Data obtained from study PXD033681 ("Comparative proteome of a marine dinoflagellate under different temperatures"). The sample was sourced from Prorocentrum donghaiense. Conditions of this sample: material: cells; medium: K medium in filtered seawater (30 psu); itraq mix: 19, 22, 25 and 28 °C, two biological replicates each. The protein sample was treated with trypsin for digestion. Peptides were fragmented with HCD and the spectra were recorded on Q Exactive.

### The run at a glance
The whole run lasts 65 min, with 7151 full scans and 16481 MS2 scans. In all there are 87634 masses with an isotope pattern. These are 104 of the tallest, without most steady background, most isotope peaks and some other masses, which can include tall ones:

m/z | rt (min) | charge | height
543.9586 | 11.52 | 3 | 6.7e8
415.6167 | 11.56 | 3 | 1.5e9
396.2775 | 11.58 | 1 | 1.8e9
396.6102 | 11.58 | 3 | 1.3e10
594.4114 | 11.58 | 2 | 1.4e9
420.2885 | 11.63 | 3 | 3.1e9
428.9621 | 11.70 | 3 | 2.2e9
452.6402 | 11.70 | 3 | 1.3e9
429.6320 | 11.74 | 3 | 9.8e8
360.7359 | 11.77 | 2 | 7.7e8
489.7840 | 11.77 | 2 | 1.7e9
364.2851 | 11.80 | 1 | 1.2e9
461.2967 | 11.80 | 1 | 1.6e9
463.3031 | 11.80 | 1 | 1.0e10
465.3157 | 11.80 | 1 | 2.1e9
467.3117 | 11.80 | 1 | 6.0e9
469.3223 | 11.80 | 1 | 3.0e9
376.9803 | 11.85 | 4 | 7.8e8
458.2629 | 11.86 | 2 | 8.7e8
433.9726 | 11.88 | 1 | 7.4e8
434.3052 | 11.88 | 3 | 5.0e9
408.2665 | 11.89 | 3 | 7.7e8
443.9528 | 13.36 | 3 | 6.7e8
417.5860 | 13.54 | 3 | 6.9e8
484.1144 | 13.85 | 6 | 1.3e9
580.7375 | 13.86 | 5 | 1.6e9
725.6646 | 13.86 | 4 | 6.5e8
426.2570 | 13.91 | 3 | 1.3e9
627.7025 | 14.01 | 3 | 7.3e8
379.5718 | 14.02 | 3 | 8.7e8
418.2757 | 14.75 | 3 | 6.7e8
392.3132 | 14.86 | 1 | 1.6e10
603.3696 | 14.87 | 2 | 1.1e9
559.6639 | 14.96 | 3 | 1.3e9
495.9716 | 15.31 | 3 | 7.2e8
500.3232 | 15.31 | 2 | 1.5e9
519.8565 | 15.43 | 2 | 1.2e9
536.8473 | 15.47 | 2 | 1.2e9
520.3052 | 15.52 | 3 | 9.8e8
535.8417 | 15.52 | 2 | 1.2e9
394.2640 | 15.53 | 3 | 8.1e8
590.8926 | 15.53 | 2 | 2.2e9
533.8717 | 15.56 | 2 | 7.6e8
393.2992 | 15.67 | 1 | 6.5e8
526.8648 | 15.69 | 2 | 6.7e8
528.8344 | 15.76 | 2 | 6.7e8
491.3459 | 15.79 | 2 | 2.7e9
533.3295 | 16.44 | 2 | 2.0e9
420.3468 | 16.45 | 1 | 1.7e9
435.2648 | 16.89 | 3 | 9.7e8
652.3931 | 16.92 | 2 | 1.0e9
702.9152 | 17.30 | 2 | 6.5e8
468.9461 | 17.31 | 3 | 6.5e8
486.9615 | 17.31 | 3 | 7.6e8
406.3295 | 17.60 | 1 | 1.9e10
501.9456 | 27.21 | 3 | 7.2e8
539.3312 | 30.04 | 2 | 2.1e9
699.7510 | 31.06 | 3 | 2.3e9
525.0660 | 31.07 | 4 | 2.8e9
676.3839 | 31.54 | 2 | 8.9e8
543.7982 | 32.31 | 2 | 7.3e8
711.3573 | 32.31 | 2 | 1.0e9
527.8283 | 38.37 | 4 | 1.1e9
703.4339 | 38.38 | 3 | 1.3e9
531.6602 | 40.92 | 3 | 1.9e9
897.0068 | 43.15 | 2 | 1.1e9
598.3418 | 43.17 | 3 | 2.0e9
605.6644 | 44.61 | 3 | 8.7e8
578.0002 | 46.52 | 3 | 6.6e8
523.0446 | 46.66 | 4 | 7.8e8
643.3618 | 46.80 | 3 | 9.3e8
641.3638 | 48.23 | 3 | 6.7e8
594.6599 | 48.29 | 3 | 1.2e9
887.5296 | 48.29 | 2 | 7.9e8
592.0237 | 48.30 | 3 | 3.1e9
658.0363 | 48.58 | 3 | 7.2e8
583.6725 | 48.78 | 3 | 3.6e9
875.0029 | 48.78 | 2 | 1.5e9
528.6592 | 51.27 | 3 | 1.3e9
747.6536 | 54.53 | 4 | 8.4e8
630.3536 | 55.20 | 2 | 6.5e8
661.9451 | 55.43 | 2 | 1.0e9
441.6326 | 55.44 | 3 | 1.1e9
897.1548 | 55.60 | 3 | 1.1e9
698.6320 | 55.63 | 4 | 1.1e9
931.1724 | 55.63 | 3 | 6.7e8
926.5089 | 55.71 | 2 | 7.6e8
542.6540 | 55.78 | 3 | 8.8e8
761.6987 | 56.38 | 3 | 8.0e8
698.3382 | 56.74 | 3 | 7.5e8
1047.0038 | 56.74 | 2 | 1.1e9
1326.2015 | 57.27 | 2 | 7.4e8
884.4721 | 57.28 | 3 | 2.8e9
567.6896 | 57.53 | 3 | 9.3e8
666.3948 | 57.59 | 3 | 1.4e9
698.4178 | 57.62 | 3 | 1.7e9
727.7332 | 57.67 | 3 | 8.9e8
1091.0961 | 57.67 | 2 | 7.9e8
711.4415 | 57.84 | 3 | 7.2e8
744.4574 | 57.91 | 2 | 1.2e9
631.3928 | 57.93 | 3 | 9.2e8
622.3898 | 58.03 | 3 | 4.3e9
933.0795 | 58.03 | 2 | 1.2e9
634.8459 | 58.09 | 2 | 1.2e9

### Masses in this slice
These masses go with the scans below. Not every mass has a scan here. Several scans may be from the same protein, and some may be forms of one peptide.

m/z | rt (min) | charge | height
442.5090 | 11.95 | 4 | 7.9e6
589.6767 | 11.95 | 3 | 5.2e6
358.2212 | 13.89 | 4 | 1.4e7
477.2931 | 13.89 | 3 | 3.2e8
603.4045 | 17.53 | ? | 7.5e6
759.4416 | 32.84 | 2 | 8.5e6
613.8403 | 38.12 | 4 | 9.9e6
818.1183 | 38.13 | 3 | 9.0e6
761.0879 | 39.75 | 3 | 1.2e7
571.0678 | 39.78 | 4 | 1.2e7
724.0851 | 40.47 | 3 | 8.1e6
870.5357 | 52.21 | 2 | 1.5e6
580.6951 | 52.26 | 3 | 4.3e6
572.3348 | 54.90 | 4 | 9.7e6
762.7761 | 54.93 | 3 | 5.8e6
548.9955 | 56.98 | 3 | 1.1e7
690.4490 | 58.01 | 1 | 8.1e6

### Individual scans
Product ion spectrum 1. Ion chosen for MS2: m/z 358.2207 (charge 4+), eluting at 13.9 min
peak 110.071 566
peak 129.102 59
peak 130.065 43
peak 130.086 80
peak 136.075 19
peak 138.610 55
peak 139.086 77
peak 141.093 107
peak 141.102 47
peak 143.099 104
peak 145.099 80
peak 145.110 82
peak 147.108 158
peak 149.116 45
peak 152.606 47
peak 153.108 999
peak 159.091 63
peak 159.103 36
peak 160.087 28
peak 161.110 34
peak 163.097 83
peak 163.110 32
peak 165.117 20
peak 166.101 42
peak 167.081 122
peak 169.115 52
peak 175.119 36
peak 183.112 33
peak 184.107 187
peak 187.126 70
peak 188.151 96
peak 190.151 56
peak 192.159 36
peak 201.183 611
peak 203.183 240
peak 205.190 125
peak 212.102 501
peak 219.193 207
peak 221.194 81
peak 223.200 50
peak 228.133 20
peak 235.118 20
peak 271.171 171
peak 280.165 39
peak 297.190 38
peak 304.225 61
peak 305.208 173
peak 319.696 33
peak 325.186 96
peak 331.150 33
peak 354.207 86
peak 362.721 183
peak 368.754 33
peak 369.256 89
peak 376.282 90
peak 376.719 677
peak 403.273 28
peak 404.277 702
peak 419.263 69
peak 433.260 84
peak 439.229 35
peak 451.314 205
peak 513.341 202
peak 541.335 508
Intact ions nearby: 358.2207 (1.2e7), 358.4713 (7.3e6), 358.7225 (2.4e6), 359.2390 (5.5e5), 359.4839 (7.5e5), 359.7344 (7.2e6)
Call: (+304.21)-VHPNLNK(+304.21) (prob. 90%)
From: Coatomer subunit delta (PCOR1329_LOCUS25487, A0ABN9S0V0, Prorocentrum cordatum)
Peaks accounted for:
110.071 → immonium H
271.171 → b2^2
305.208 → cleaved tag
319.696 → b3^2
325.186 → int(PNL)
376.282 → a1
376.719 → b4^2
404.277 → b1
433.260 → b5^2
439.229 → int(PNLN)
451.314 → y1
513.341 → a2
541.335 → b2

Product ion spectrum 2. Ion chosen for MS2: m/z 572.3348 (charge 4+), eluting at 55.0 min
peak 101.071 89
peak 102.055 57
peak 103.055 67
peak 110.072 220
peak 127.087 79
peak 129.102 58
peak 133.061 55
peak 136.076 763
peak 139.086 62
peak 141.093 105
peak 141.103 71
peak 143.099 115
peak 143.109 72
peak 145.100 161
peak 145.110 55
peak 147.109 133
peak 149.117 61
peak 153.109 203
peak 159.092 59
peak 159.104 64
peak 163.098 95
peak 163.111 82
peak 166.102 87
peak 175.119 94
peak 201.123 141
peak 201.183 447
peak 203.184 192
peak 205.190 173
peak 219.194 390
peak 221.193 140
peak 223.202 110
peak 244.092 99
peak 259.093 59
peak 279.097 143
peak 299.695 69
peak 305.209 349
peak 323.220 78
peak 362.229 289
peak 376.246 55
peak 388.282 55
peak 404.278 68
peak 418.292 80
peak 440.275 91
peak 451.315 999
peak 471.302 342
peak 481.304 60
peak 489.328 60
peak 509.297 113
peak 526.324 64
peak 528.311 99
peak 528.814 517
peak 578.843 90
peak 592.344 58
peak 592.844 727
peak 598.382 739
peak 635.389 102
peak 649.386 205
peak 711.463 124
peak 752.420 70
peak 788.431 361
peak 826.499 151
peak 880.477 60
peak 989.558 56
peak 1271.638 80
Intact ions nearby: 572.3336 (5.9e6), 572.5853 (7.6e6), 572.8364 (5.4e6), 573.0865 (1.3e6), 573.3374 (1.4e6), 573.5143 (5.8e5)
Call: (+304.21)-GFK(+304.21)DQIYDIFK(+304.21) (prob. 99%)
From: RNA helicase (PCOR1329_LOCUS36943, A0ABN9TB50, Prorocentrum cordatum)
Peaks accounted for:
101.071 → immonium Q
136.076 → immonium Y
244.092 → int(DQ)
279.097 → int(YD)
299.695 → y2^2
305.209 → cleaved tag
362.229 → b1
451.315 → y1
471.302 → b3^2
481.304 → a2
509.297 → b2
528.814 → b4^2
592.844 → b5^2
598.382 → y2
649.386 → b6^2
711.463 → y3
788.431 → b8^2
826.499 → y4
989.558 → y5

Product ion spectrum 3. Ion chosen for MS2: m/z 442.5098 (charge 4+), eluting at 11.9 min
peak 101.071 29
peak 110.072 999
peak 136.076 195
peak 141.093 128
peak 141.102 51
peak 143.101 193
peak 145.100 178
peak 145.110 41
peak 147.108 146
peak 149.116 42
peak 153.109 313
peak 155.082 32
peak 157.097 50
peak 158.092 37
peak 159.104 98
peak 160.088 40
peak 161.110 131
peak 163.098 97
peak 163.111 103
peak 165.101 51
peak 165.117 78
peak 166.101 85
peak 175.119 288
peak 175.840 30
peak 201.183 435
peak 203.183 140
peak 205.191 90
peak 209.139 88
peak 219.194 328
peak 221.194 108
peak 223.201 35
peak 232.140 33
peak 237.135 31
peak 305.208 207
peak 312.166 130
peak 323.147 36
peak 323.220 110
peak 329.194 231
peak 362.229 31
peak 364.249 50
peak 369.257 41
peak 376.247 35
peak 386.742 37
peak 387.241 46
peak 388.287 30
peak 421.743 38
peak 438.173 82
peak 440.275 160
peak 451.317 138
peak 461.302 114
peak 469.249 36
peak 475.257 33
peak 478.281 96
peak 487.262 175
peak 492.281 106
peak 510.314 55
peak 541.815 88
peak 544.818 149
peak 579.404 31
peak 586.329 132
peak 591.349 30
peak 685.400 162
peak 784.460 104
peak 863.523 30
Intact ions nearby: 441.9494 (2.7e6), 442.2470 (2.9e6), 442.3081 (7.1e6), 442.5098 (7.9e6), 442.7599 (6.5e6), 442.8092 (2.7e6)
Call: LK(+304.21)DGQHVVVGTPGR (prob. 99%)
From: RNA helicase (PCOR1329_LOCUS36943, A0ABN9TB50, Prorocentrum cordatum)
Peaks accounted for:
101.071 → immonium Q
110.072 → immonium H
158.092 → y1-NH3
165.101 → y3^2
175.119 → y1
232.140 → y2
312.166 → y3-NH3
323.147 → int(GQH)
329.194 → y3
438.173 → int(DGQH)
469.249 → y5-H2O
487.262 → y5
492.281 → b6^2
541.815 → b7^2
586.329 → y6
591.349 → b8^2
685.400 → y7
784.460 → y8

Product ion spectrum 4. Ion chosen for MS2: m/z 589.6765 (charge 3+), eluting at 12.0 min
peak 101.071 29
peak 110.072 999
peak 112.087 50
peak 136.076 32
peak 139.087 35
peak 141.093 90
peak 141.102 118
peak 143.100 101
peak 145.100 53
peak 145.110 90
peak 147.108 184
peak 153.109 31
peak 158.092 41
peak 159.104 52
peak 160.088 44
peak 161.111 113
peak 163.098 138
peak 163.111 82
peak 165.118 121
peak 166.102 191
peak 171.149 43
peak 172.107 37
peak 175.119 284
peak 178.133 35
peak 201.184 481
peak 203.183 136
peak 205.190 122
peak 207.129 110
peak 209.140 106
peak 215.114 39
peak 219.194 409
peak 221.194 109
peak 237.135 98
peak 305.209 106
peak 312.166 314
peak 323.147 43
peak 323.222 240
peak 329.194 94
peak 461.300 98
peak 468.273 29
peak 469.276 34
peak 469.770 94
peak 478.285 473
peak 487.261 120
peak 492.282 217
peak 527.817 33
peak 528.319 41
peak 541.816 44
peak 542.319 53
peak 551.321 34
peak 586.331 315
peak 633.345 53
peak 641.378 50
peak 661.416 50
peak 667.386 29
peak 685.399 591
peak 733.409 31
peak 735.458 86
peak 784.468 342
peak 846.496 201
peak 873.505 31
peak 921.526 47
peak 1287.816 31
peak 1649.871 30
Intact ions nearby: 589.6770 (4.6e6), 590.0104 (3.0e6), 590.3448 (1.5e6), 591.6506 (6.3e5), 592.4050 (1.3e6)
Same neutral mass as scan 3, at another charge and at about the same time. The peaks in common include that scan's b6^2, b7^2, y1, y3, y5, y6, y7 and y8.
Call: LK(+304.21)DGQHVVVGTPGR (prob. 99%)
From: RNA helicase (PCOR1329_LOCUS36943, A0ABN9TB50, Prorocentrum cordatum)
Peaks accounted for:
101.071 → immonium Q
110.072 → immonium H
112.087 → immonium R-NH3
158.092 → y1-NH3
175.119 → y1
209.140 → int(HV-CO)
215.114 → y2-NH3
237.135 → int(HV)
312.166 → y3-NH3
323.147 → int(GQH)
329.194 → y3
487.261 → y5
492.282 → b6^2
541.816 → b7^2
542.319 → b7^2 isotope
586.331 → y6
661.416 → b3
667.386 → y7-H2O
685.399 → y7
784.468 → y8
846.496 → b5
921.526 → y9

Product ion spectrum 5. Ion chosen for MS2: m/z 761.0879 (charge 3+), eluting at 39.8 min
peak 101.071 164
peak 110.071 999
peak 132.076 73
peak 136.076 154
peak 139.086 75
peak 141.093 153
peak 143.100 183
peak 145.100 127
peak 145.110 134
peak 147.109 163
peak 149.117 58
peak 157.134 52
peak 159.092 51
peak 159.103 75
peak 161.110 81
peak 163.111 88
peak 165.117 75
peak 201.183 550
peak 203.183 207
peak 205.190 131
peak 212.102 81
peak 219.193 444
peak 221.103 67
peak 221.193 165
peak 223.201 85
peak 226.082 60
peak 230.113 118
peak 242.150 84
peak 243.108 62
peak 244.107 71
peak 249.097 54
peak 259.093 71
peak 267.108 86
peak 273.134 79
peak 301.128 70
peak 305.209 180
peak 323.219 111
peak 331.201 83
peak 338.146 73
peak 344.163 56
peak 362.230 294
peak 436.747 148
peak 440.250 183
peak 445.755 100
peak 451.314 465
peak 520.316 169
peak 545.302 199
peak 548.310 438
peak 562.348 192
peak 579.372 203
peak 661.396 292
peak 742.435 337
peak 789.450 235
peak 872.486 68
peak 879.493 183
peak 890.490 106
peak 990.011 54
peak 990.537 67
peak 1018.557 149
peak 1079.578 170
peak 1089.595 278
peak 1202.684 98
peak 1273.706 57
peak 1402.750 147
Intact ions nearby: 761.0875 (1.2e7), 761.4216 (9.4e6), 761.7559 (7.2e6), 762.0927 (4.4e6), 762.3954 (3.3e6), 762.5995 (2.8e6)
Call: (+304.21)-GWLQTQAIAEHYQK(+304.21) (prob. 99%)
From: Uncharacterized protein (PCOR1329_LOCUS64377, A0ABN9W615, Prorocentrum cordatum)
Peaks accounted for:
101.071 → immonium Q
110.071 → immonium H
136.076 → immonium Y
159.092 → immonium W
212.102 → int(QT-H2O)
230.113 → int(QT)
242.150 → int(LQ)
249.097 → int(EH-H2O)
267.108 → int(EH)
273.134 → int(HY-CO)
301.128 → int(HY)
305.209 → cleaved tag
338.146 → int(AEH)
362.230 → b1
440.250 → y4^2
451.314 → y1
520.316 → a2
548.310 → b2
562.348 → y2-NH3
579.372 → y2
661.396 → b3
742.435 → y3
789.450 → b4
872.486 → b5-H2O
879.493 → y4
890.490 → b5
990.537 → y5-H2O
1018.557 → b6
1079.578 → y6
1089.595 → b7
1202.684 → b8
1273.706 → b9
1402.750 → b10

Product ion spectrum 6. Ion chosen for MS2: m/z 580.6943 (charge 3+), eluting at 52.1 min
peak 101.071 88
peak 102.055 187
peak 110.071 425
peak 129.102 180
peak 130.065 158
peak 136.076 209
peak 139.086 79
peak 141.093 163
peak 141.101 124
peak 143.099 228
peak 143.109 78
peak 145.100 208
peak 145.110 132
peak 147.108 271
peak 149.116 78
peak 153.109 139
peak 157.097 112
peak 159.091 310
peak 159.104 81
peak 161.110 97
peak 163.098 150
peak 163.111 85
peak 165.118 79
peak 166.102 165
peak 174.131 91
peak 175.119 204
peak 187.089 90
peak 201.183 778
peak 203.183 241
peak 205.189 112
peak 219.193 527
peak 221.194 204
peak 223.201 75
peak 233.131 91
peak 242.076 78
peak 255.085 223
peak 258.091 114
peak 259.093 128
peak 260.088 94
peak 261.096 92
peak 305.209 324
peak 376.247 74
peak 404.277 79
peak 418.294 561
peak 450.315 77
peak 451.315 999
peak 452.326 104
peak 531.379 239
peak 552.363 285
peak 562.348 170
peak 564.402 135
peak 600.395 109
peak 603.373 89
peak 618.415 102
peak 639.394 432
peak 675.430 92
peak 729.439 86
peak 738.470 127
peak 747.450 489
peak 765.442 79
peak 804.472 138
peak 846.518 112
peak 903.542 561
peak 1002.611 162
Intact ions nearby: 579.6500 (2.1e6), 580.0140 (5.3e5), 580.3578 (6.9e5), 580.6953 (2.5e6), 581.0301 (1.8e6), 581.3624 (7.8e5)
Call: (+304.21)-LLSEVGVVSTK(+304.21) (prob. 99%)
From: Tr-type G domain-containing protein (PCOR1329_LOCUS14097, A0ABN9QTT9, Prorocentrum cordatum)
Peaks accounted for:
102.055 → immonium E
305.209 → cleaved tag
418.294 → b1
451.315 → y1
531.379 → b2
552.363 → y2
600.395 → b3-H2O
618.415 → b3
639.394 → y3
729.439 → b4-H2O
738.470 → y4
747.450 → b4
846.518 → b5
903.542 → b6
1002.611 → b7

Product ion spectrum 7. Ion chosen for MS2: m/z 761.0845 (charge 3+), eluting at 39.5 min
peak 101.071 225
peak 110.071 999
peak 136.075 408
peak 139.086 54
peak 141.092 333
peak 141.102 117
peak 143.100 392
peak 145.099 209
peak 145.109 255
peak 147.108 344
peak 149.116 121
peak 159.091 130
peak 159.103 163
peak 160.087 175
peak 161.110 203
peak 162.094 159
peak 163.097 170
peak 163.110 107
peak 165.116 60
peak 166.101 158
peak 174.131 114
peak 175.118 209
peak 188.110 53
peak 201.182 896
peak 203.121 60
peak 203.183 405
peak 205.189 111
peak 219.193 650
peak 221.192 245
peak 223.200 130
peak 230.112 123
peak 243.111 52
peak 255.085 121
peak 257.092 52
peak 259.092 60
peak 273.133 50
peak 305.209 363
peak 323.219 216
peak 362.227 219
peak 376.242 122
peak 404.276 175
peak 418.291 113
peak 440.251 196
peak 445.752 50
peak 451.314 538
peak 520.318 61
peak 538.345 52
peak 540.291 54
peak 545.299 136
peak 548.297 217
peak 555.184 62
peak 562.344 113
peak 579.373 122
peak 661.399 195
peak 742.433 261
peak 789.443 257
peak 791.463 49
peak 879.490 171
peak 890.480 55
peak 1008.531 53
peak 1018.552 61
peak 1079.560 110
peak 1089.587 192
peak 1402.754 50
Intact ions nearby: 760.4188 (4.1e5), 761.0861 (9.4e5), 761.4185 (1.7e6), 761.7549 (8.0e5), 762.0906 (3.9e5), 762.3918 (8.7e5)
Same precursor as scan 5 and at about the same time. Shared peaks include scan 5's b7, b10, y1, y2, y3, y4, y4^2 and y6.
Call: (+304.21)-GWLQTQAIAEHYQK(+304.21) (prob. 99%)
From: Uncharacterized protein (PCOR1329_LOCUS64377, A0ABN9W615, Prorocentrum cordatum)
Peaks accounted for:
101.071 → immonium Q
110.071 → immonium H
136.075 → immonium Y
159.091 → immonium W
305.209 → cleaved tag
362.227 → b1
440.251 → y4^2
451.314 → y1
520.318 → a2
540.291 → y6^2
562.344 → y2-NH3
579.373 → y2
661.399 → b3
742.433 → y3
789.443 → b4
879.490 → y4
890.480 → b5
1008.531 → y5
1018.552 → b6
1079.560 → y6
1089.587 → b7
1402.754 → b10

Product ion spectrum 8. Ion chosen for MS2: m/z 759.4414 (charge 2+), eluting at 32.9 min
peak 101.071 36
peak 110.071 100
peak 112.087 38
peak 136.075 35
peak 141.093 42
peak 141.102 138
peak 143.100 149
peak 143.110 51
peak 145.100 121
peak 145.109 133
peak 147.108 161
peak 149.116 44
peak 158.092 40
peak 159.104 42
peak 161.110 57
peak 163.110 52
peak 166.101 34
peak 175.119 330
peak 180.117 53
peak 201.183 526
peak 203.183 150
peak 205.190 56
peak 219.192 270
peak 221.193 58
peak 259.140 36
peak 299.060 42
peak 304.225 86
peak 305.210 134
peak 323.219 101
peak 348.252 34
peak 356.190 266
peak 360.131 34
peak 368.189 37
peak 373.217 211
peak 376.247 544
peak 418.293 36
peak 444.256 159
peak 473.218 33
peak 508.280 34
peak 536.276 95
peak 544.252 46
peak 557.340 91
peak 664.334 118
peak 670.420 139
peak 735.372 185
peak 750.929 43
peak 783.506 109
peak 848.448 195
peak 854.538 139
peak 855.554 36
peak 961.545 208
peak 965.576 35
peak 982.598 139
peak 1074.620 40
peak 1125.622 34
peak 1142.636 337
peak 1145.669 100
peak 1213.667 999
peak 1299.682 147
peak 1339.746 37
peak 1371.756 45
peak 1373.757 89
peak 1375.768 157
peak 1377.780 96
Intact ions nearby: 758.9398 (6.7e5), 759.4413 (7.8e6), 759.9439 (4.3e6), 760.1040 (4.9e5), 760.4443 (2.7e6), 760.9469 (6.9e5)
Call: (+304.21)-AC(+57.02)QALILAPTR (prob. 99%)
From: RNA helicase (PCOR1329_LOCUS36943, A0ABN9TB50, Prorocentrum cordatum)
Peaks accounted for:
101.071 → immonium Q
112.087 → immonium R-NH3
158.092 → y1-NH3
175.119 → y1
259.140 → y2-NH3
305.210 → cleaved tag
348.252 → a1
356.190 → y3-NH3
360.131 → int(C(+57.02)QA)
373.217 → y3
376.247 → b1
444.256 → y4
473.218 → int(C(+57.02)QAL)
508.280 → a2
536.276 → b2
557.340 → y5
664.334 → b3
670.420 → y6
735.372 → b4
750.929 → p-NH3^2
783.506 → y7
848.448 → b5
854.538 → y8
961.545 → b6
965.576 → y9-NH3
982.598 → y9
1074.620 → b7
1125.622 → y10-NH3
1142.636 → y10
1145.669 → b8

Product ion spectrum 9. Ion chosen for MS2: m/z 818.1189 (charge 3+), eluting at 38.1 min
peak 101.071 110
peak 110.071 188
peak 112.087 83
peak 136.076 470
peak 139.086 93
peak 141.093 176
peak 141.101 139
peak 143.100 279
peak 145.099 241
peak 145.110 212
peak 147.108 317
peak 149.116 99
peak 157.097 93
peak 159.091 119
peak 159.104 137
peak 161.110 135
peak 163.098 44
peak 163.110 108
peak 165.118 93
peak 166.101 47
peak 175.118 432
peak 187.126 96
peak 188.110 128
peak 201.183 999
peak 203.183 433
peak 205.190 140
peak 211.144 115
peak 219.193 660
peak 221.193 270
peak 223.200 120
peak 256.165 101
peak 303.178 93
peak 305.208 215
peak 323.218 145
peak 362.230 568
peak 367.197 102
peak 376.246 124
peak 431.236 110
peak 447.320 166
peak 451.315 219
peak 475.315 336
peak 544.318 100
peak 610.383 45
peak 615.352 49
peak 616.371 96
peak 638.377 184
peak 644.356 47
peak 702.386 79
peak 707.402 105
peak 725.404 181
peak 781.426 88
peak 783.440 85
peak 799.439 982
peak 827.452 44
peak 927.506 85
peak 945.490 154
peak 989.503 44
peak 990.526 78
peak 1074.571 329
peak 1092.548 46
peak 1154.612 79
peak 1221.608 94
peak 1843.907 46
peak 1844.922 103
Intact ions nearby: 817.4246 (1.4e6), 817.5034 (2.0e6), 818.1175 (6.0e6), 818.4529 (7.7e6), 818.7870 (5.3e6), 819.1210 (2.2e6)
Call: (+304.21)-GIYSYGFEK(+304.21)PSAIQQR (prob. 99%)
From: RNA helicase (PCOR1329_LOCUS36943, A0ABN9TB50, Prorocentrum cordatum)
Peaks accounted for:
101.071 → immonium Q
112.087 → immonium R-NH3
136.076 → immonium Y
175.118 → y1
303.178 → y2
305.208 → cleaved tag
362.230 → b1
431.236 → y3
447.320 → a2
475.315 → b2
544.318 → y4
610.383 → a3
615.352 → y5
616.371 → y8^2
638.377 → b3
702.386 → y6
707.402 → b4-H2O
725.404 → b4
781.426 → y7-H2O
799.439 → y7
827.452 → b9^2
945.490 → b6
989.503 → y14^2
1074.571 → b7-H2O
1092.548 → b7
1221.608 → b8

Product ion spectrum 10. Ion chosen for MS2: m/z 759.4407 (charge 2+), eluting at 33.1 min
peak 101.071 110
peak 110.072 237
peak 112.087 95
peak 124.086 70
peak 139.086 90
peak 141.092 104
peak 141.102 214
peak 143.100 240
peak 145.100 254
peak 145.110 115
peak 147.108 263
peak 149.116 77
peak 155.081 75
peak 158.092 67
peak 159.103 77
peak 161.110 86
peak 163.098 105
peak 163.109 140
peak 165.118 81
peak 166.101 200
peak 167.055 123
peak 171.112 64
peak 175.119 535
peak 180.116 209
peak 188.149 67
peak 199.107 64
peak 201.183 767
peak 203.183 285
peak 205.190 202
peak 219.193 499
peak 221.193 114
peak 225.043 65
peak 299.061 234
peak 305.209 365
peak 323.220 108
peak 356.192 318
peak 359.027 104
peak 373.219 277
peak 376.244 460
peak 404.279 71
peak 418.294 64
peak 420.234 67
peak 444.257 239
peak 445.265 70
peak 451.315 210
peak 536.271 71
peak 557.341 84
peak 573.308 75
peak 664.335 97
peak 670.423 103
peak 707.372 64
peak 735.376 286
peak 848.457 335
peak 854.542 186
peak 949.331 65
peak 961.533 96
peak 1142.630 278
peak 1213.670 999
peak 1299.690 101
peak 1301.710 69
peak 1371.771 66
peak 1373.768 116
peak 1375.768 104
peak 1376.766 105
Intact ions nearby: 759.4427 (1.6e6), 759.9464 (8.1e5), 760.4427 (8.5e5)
Same precursor as scan 8 and at about the same time. Shared peaks include that scan's b6, y1, y3, y4, y5, y6, y8 and y10.
Call: (+304.21)-AC(+57.02)QALILAPTR (prob. 99%)
From: RNA helicase (PCOR1329_LOCUS36943, A0ABN9TB50, Prorocentrum cordatum)
Peaks accounted for:
101.071 → immonium Q
112.087 → immonium R-NH3
158.092 → y1-NH3
175.119 → y1
305.209 → cleaved tag
356.192 → y3-NH3
373.219 → y3
376.244 → b1
444.257 → y4
536.271 → b2
557.341 → y5
664.335 → b3
670.423 → y6
735.376 → b4
848.457 → b5
854.542 → y8
961.533 → b6
1142.630 → y10

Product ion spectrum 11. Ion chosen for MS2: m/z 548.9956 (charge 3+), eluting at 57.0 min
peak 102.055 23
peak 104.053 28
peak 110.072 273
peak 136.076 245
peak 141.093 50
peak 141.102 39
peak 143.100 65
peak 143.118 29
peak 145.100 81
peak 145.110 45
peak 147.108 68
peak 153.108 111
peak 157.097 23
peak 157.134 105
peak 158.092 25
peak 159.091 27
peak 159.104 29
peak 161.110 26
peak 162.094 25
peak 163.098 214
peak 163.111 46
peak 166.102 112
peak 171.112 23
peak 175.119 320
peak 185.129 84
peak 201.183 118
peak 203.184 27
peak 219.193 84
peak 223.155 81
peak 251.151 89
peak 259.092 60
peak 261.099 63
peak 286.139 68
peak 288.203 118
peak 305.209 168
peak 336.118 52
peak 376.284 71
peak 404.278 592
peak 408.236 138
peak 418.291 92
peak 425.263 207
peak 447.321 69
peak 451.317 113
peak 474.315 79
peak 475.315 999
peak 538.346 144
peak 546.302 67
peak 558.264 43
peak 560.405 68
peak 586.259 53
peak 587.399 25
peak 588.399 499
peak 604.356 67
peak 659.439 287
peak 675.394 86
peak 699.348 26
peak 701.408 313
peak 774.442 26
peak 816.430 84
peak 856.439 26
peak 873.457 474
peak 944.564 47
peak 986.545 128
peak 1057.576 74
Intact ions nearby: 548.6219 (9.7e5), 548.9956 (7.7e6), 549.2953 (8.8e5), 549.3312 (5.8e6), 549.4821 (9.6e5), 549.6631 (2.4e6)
Call: (+304.21)-VALALGDYLHIR (prob. 99%)
From: RNA helicase (PCOR1329_LOCUS36943, A0ABN9TB50, Prorocentrum cordatum)
Peaks accounted for:
110.072 → immonium H
136.076 → immonium Y
143.118 → int(LG-CO)
157.134 → int(AL-CO)
158.092 → y1-NH3
171.112 → int(LG)
175.119 → y1
185.129 → int(AL)
223.155 → int(LH-CO)
251.151 → int(LH)
286.139 → int(LGD)
288.203 → y2
336.118 → int(GDY)
376.284 → a1
404.278 → b1
408.236 → y3-NH3
425.263 → y3
447.321 → a2
475.315 → b2
538.346 → y4
560.405 → a3
588.399 → b3
659.439 → b4
701.408 → y5
816.430 → y6
856.439 → y7-NH3
873.457 → y7
944.564 → b7
986.545 → y8
1057.576 → y9

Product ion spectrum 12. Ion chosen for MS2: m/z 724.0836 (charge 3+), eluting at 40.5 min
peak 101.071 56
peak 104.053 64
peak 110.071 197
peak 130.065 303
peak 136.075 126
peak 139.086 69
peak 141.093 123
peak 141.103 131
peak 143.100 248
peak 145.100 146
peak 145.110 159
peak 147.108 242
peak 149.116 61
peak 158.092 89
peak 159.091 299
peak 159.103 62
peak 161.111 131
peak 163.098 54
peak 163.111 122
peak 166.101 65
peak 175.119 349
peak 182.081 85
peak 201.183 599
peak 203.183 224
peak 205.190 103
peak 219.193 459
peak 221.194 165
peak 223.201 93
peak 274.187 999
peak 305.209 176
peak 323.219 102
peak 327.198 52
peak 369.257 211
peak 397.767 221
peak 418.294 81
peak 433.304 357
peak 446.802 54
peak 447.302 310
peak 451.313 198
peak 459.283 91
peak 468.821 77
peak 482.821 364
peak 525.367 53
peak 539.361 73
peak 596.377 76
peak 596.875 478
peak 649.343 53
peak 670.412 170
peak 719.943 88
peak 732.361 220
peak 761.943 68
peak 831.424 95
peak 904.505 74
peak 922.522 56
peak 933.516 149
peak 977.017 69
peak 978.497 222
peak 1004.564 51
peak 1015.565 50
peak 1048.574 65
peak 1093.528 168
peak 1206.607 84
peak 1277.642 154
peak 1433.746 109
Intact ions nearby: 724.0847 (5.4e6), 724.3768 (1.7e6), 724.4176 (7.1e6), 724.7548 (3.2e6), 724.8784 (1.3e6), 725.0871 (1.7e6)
Call: (+304.21)-K(+304.21)GVAIN(+0.98)FVTNQDVR (prob. 99%)
From: RNA helicase (PCOR1329_LOCUS36943, A0ABN9TB50, Prorocentrum cordatum)
Peaks accounted for:
101.071 → immonium Q
158.092 → y1-NH3
175.119 → y1
274.187 → y2
305.209 → cleaved tag
369.257 → b1^2
397.767 → b2^2
447.302 → b3^2
482.821 → b4^2
539.361 → b5^2
596.875 → b6^2
670.412 → b7^2
719.943 → b8^2
732.361 → y6
761.943 → b9-NH3^2
831.424 → y7
978.497 → y8
1093.528 → y9
1206.607 → y10
1277.642 → y11
1433.746 → y13

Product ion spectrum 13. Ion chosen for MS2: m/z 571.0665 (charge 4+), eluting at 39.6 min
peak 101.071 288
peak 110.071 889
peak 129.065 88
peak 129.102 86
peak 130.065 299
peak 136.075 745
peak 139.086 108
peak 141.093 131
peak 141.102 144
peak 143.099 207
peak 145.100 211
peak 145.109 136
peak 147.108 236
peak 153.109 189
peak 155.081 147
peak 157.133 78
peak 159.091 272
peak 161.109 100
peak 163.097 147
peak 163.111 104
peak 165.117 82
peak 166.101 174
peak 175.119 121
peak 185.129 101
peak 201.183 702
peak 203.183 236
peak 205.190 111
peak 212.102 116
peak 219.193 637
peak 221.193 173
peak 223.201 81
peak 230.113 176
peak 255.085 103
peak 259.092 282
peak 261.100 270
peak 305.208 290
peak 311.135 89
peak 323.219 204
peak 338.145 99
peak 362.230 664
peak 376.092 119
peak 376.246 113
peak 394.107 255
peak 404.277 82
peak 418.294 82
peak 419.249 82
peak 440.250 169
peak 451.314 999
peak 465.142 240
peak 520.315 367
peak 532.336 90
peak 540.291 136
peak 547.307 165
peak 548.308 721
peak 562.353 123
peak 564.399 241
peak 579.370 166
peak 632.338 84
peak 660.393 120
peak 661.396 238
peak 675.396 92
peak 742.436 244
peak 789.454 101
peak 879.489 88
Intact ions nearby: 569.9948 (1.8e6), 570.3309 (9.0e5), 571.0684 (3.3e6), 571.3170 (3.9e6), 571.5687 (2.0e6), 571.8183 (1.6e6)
Same neutral mass as scan 5, in a different charge state and at about the same time. Shared peaks include that scan's b2, b3, b4, y1, y2, y3, y4 and y4^2.
Call: (+304.21)-GWLQTQAIAEHYQK(+304.21) (prob. 99%)
From: Uncharacterized protein (PCOR1329_LOCUS64377, A0ABN9W615, Prorocentrum cordatum)
Peaks accounted for:
101.071 → immonium Q
110.071 → immonium H
136.075 → immonium Y
157.133 → int(AI-CO)
159.091 → immonium W
185.129 → int(AI)
212.102 → int(QT-H2O)
230.113 → int(QT)
305.208 → cleaved tag
338.145 → int(AEH)
362.230 → b1
440.250 → y4^2
451.314 → y1
520.315 → a2
540.291 → y6^2
548.308 → b2
562.353 → y2-NH3
579.370 → y2
632.338 → y8^2
661.396 → b3
742.436 → y3
789.454 → b4
879.489 → y4

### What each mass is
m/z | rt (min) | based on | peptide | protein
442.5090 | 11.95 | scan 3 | LK(+304.21)DGQHVVVGTPGR | RNA helicase (A0ABN9TB50)
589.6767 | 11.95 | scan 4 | LK(+304.21)DGQHVVVGTPGR | RNA helicase (A0ABN9TB50)
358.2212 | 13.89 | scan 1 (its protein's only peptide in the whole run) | (+304.21)-VHPNLNK(+304.21) | Coatomer subunit delta (A0ABN9S0V0) (rests on one peptide)
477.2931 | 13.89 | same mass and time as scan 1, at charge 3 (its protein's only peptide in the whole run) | (+304.21)-VHPNLNK(+304.21) | Coatomer subunit delta (A0ABN9S0V0) (rests on one peptide)
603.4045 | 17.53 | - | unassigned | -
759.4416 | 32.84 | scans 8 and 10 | (+304.21)-AC(+57.02)QALILAPTR | RNA helicase (A0ABN9TB50)
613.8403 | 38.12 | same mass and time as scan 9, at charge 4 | (+304.21)-GIYSYGFEK(+304.21)PSAIQQR | RNA helicase (A0ABN9TB50)
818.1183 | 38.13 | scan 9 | (+304.21)-GIYSYGFEK(+304.21)PSAIQQR | RNA helicase (A0ABN9TB50)
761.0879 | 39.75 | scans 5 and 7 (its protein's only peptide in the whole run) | (+304.21)-GWLQTQAIAEHYQK(+304.21) | Uncharacterized protein (A0ABN9W615) (rests on one peptide)
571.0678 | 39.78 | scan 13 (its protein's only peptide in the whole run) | (+304.21)-GWLQTQAIAEHYQK(+304.21) | Uncharacterized protein (A0ABN9W615) (rests on one peptide)
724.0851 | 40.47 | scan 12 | (+304.21)-K(+304.21)GVAIN(+0.98)FVTNQDVR | RNA helicase (A0ABN9TB50)
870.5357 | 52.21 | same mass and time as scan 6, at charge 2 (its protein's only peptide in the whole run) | (+304.21)-LLSEVGVVSTK(+304.21) | Tr-type G domain-containing protein (A0ABN9QTT9) (rests on one peptide)
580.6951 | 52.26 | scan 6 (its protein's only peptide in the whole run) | (+304.21)-LLSEVGVVSTK(+304.21) | Tr-type G domain-containing protein (A0ABN9QTT9) (rests on one peptide)
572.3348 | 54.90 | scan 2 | (+304.21)-GFK(+304.21)DQIYDIFK(+304.21) | RNA helicase (A0ABN9TB50)
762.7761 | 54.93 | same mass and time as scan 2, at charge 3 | (+304.21)-GFK(+304.21)DQIYDIFK(+304.21) | RNA helicase (A0ABN9TB50)
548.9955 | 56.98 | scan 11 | (+304.21)-VALALGDYLHIR | RNA helicase (A0ABN9TB50)
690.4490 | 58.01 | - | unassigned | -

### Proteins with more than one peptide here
- Scans 2, 3, 4, 8, 9, 10, 11 and 12: 6 peptides of RNA helicase (PCOR1329_LOCUS36943, A0ABN9TB50, Prorocentrum cordatum). These scans cover residues 32-47, 86-96, 105-116, 133-146, 176-186 and 354-367 of its 391 residues.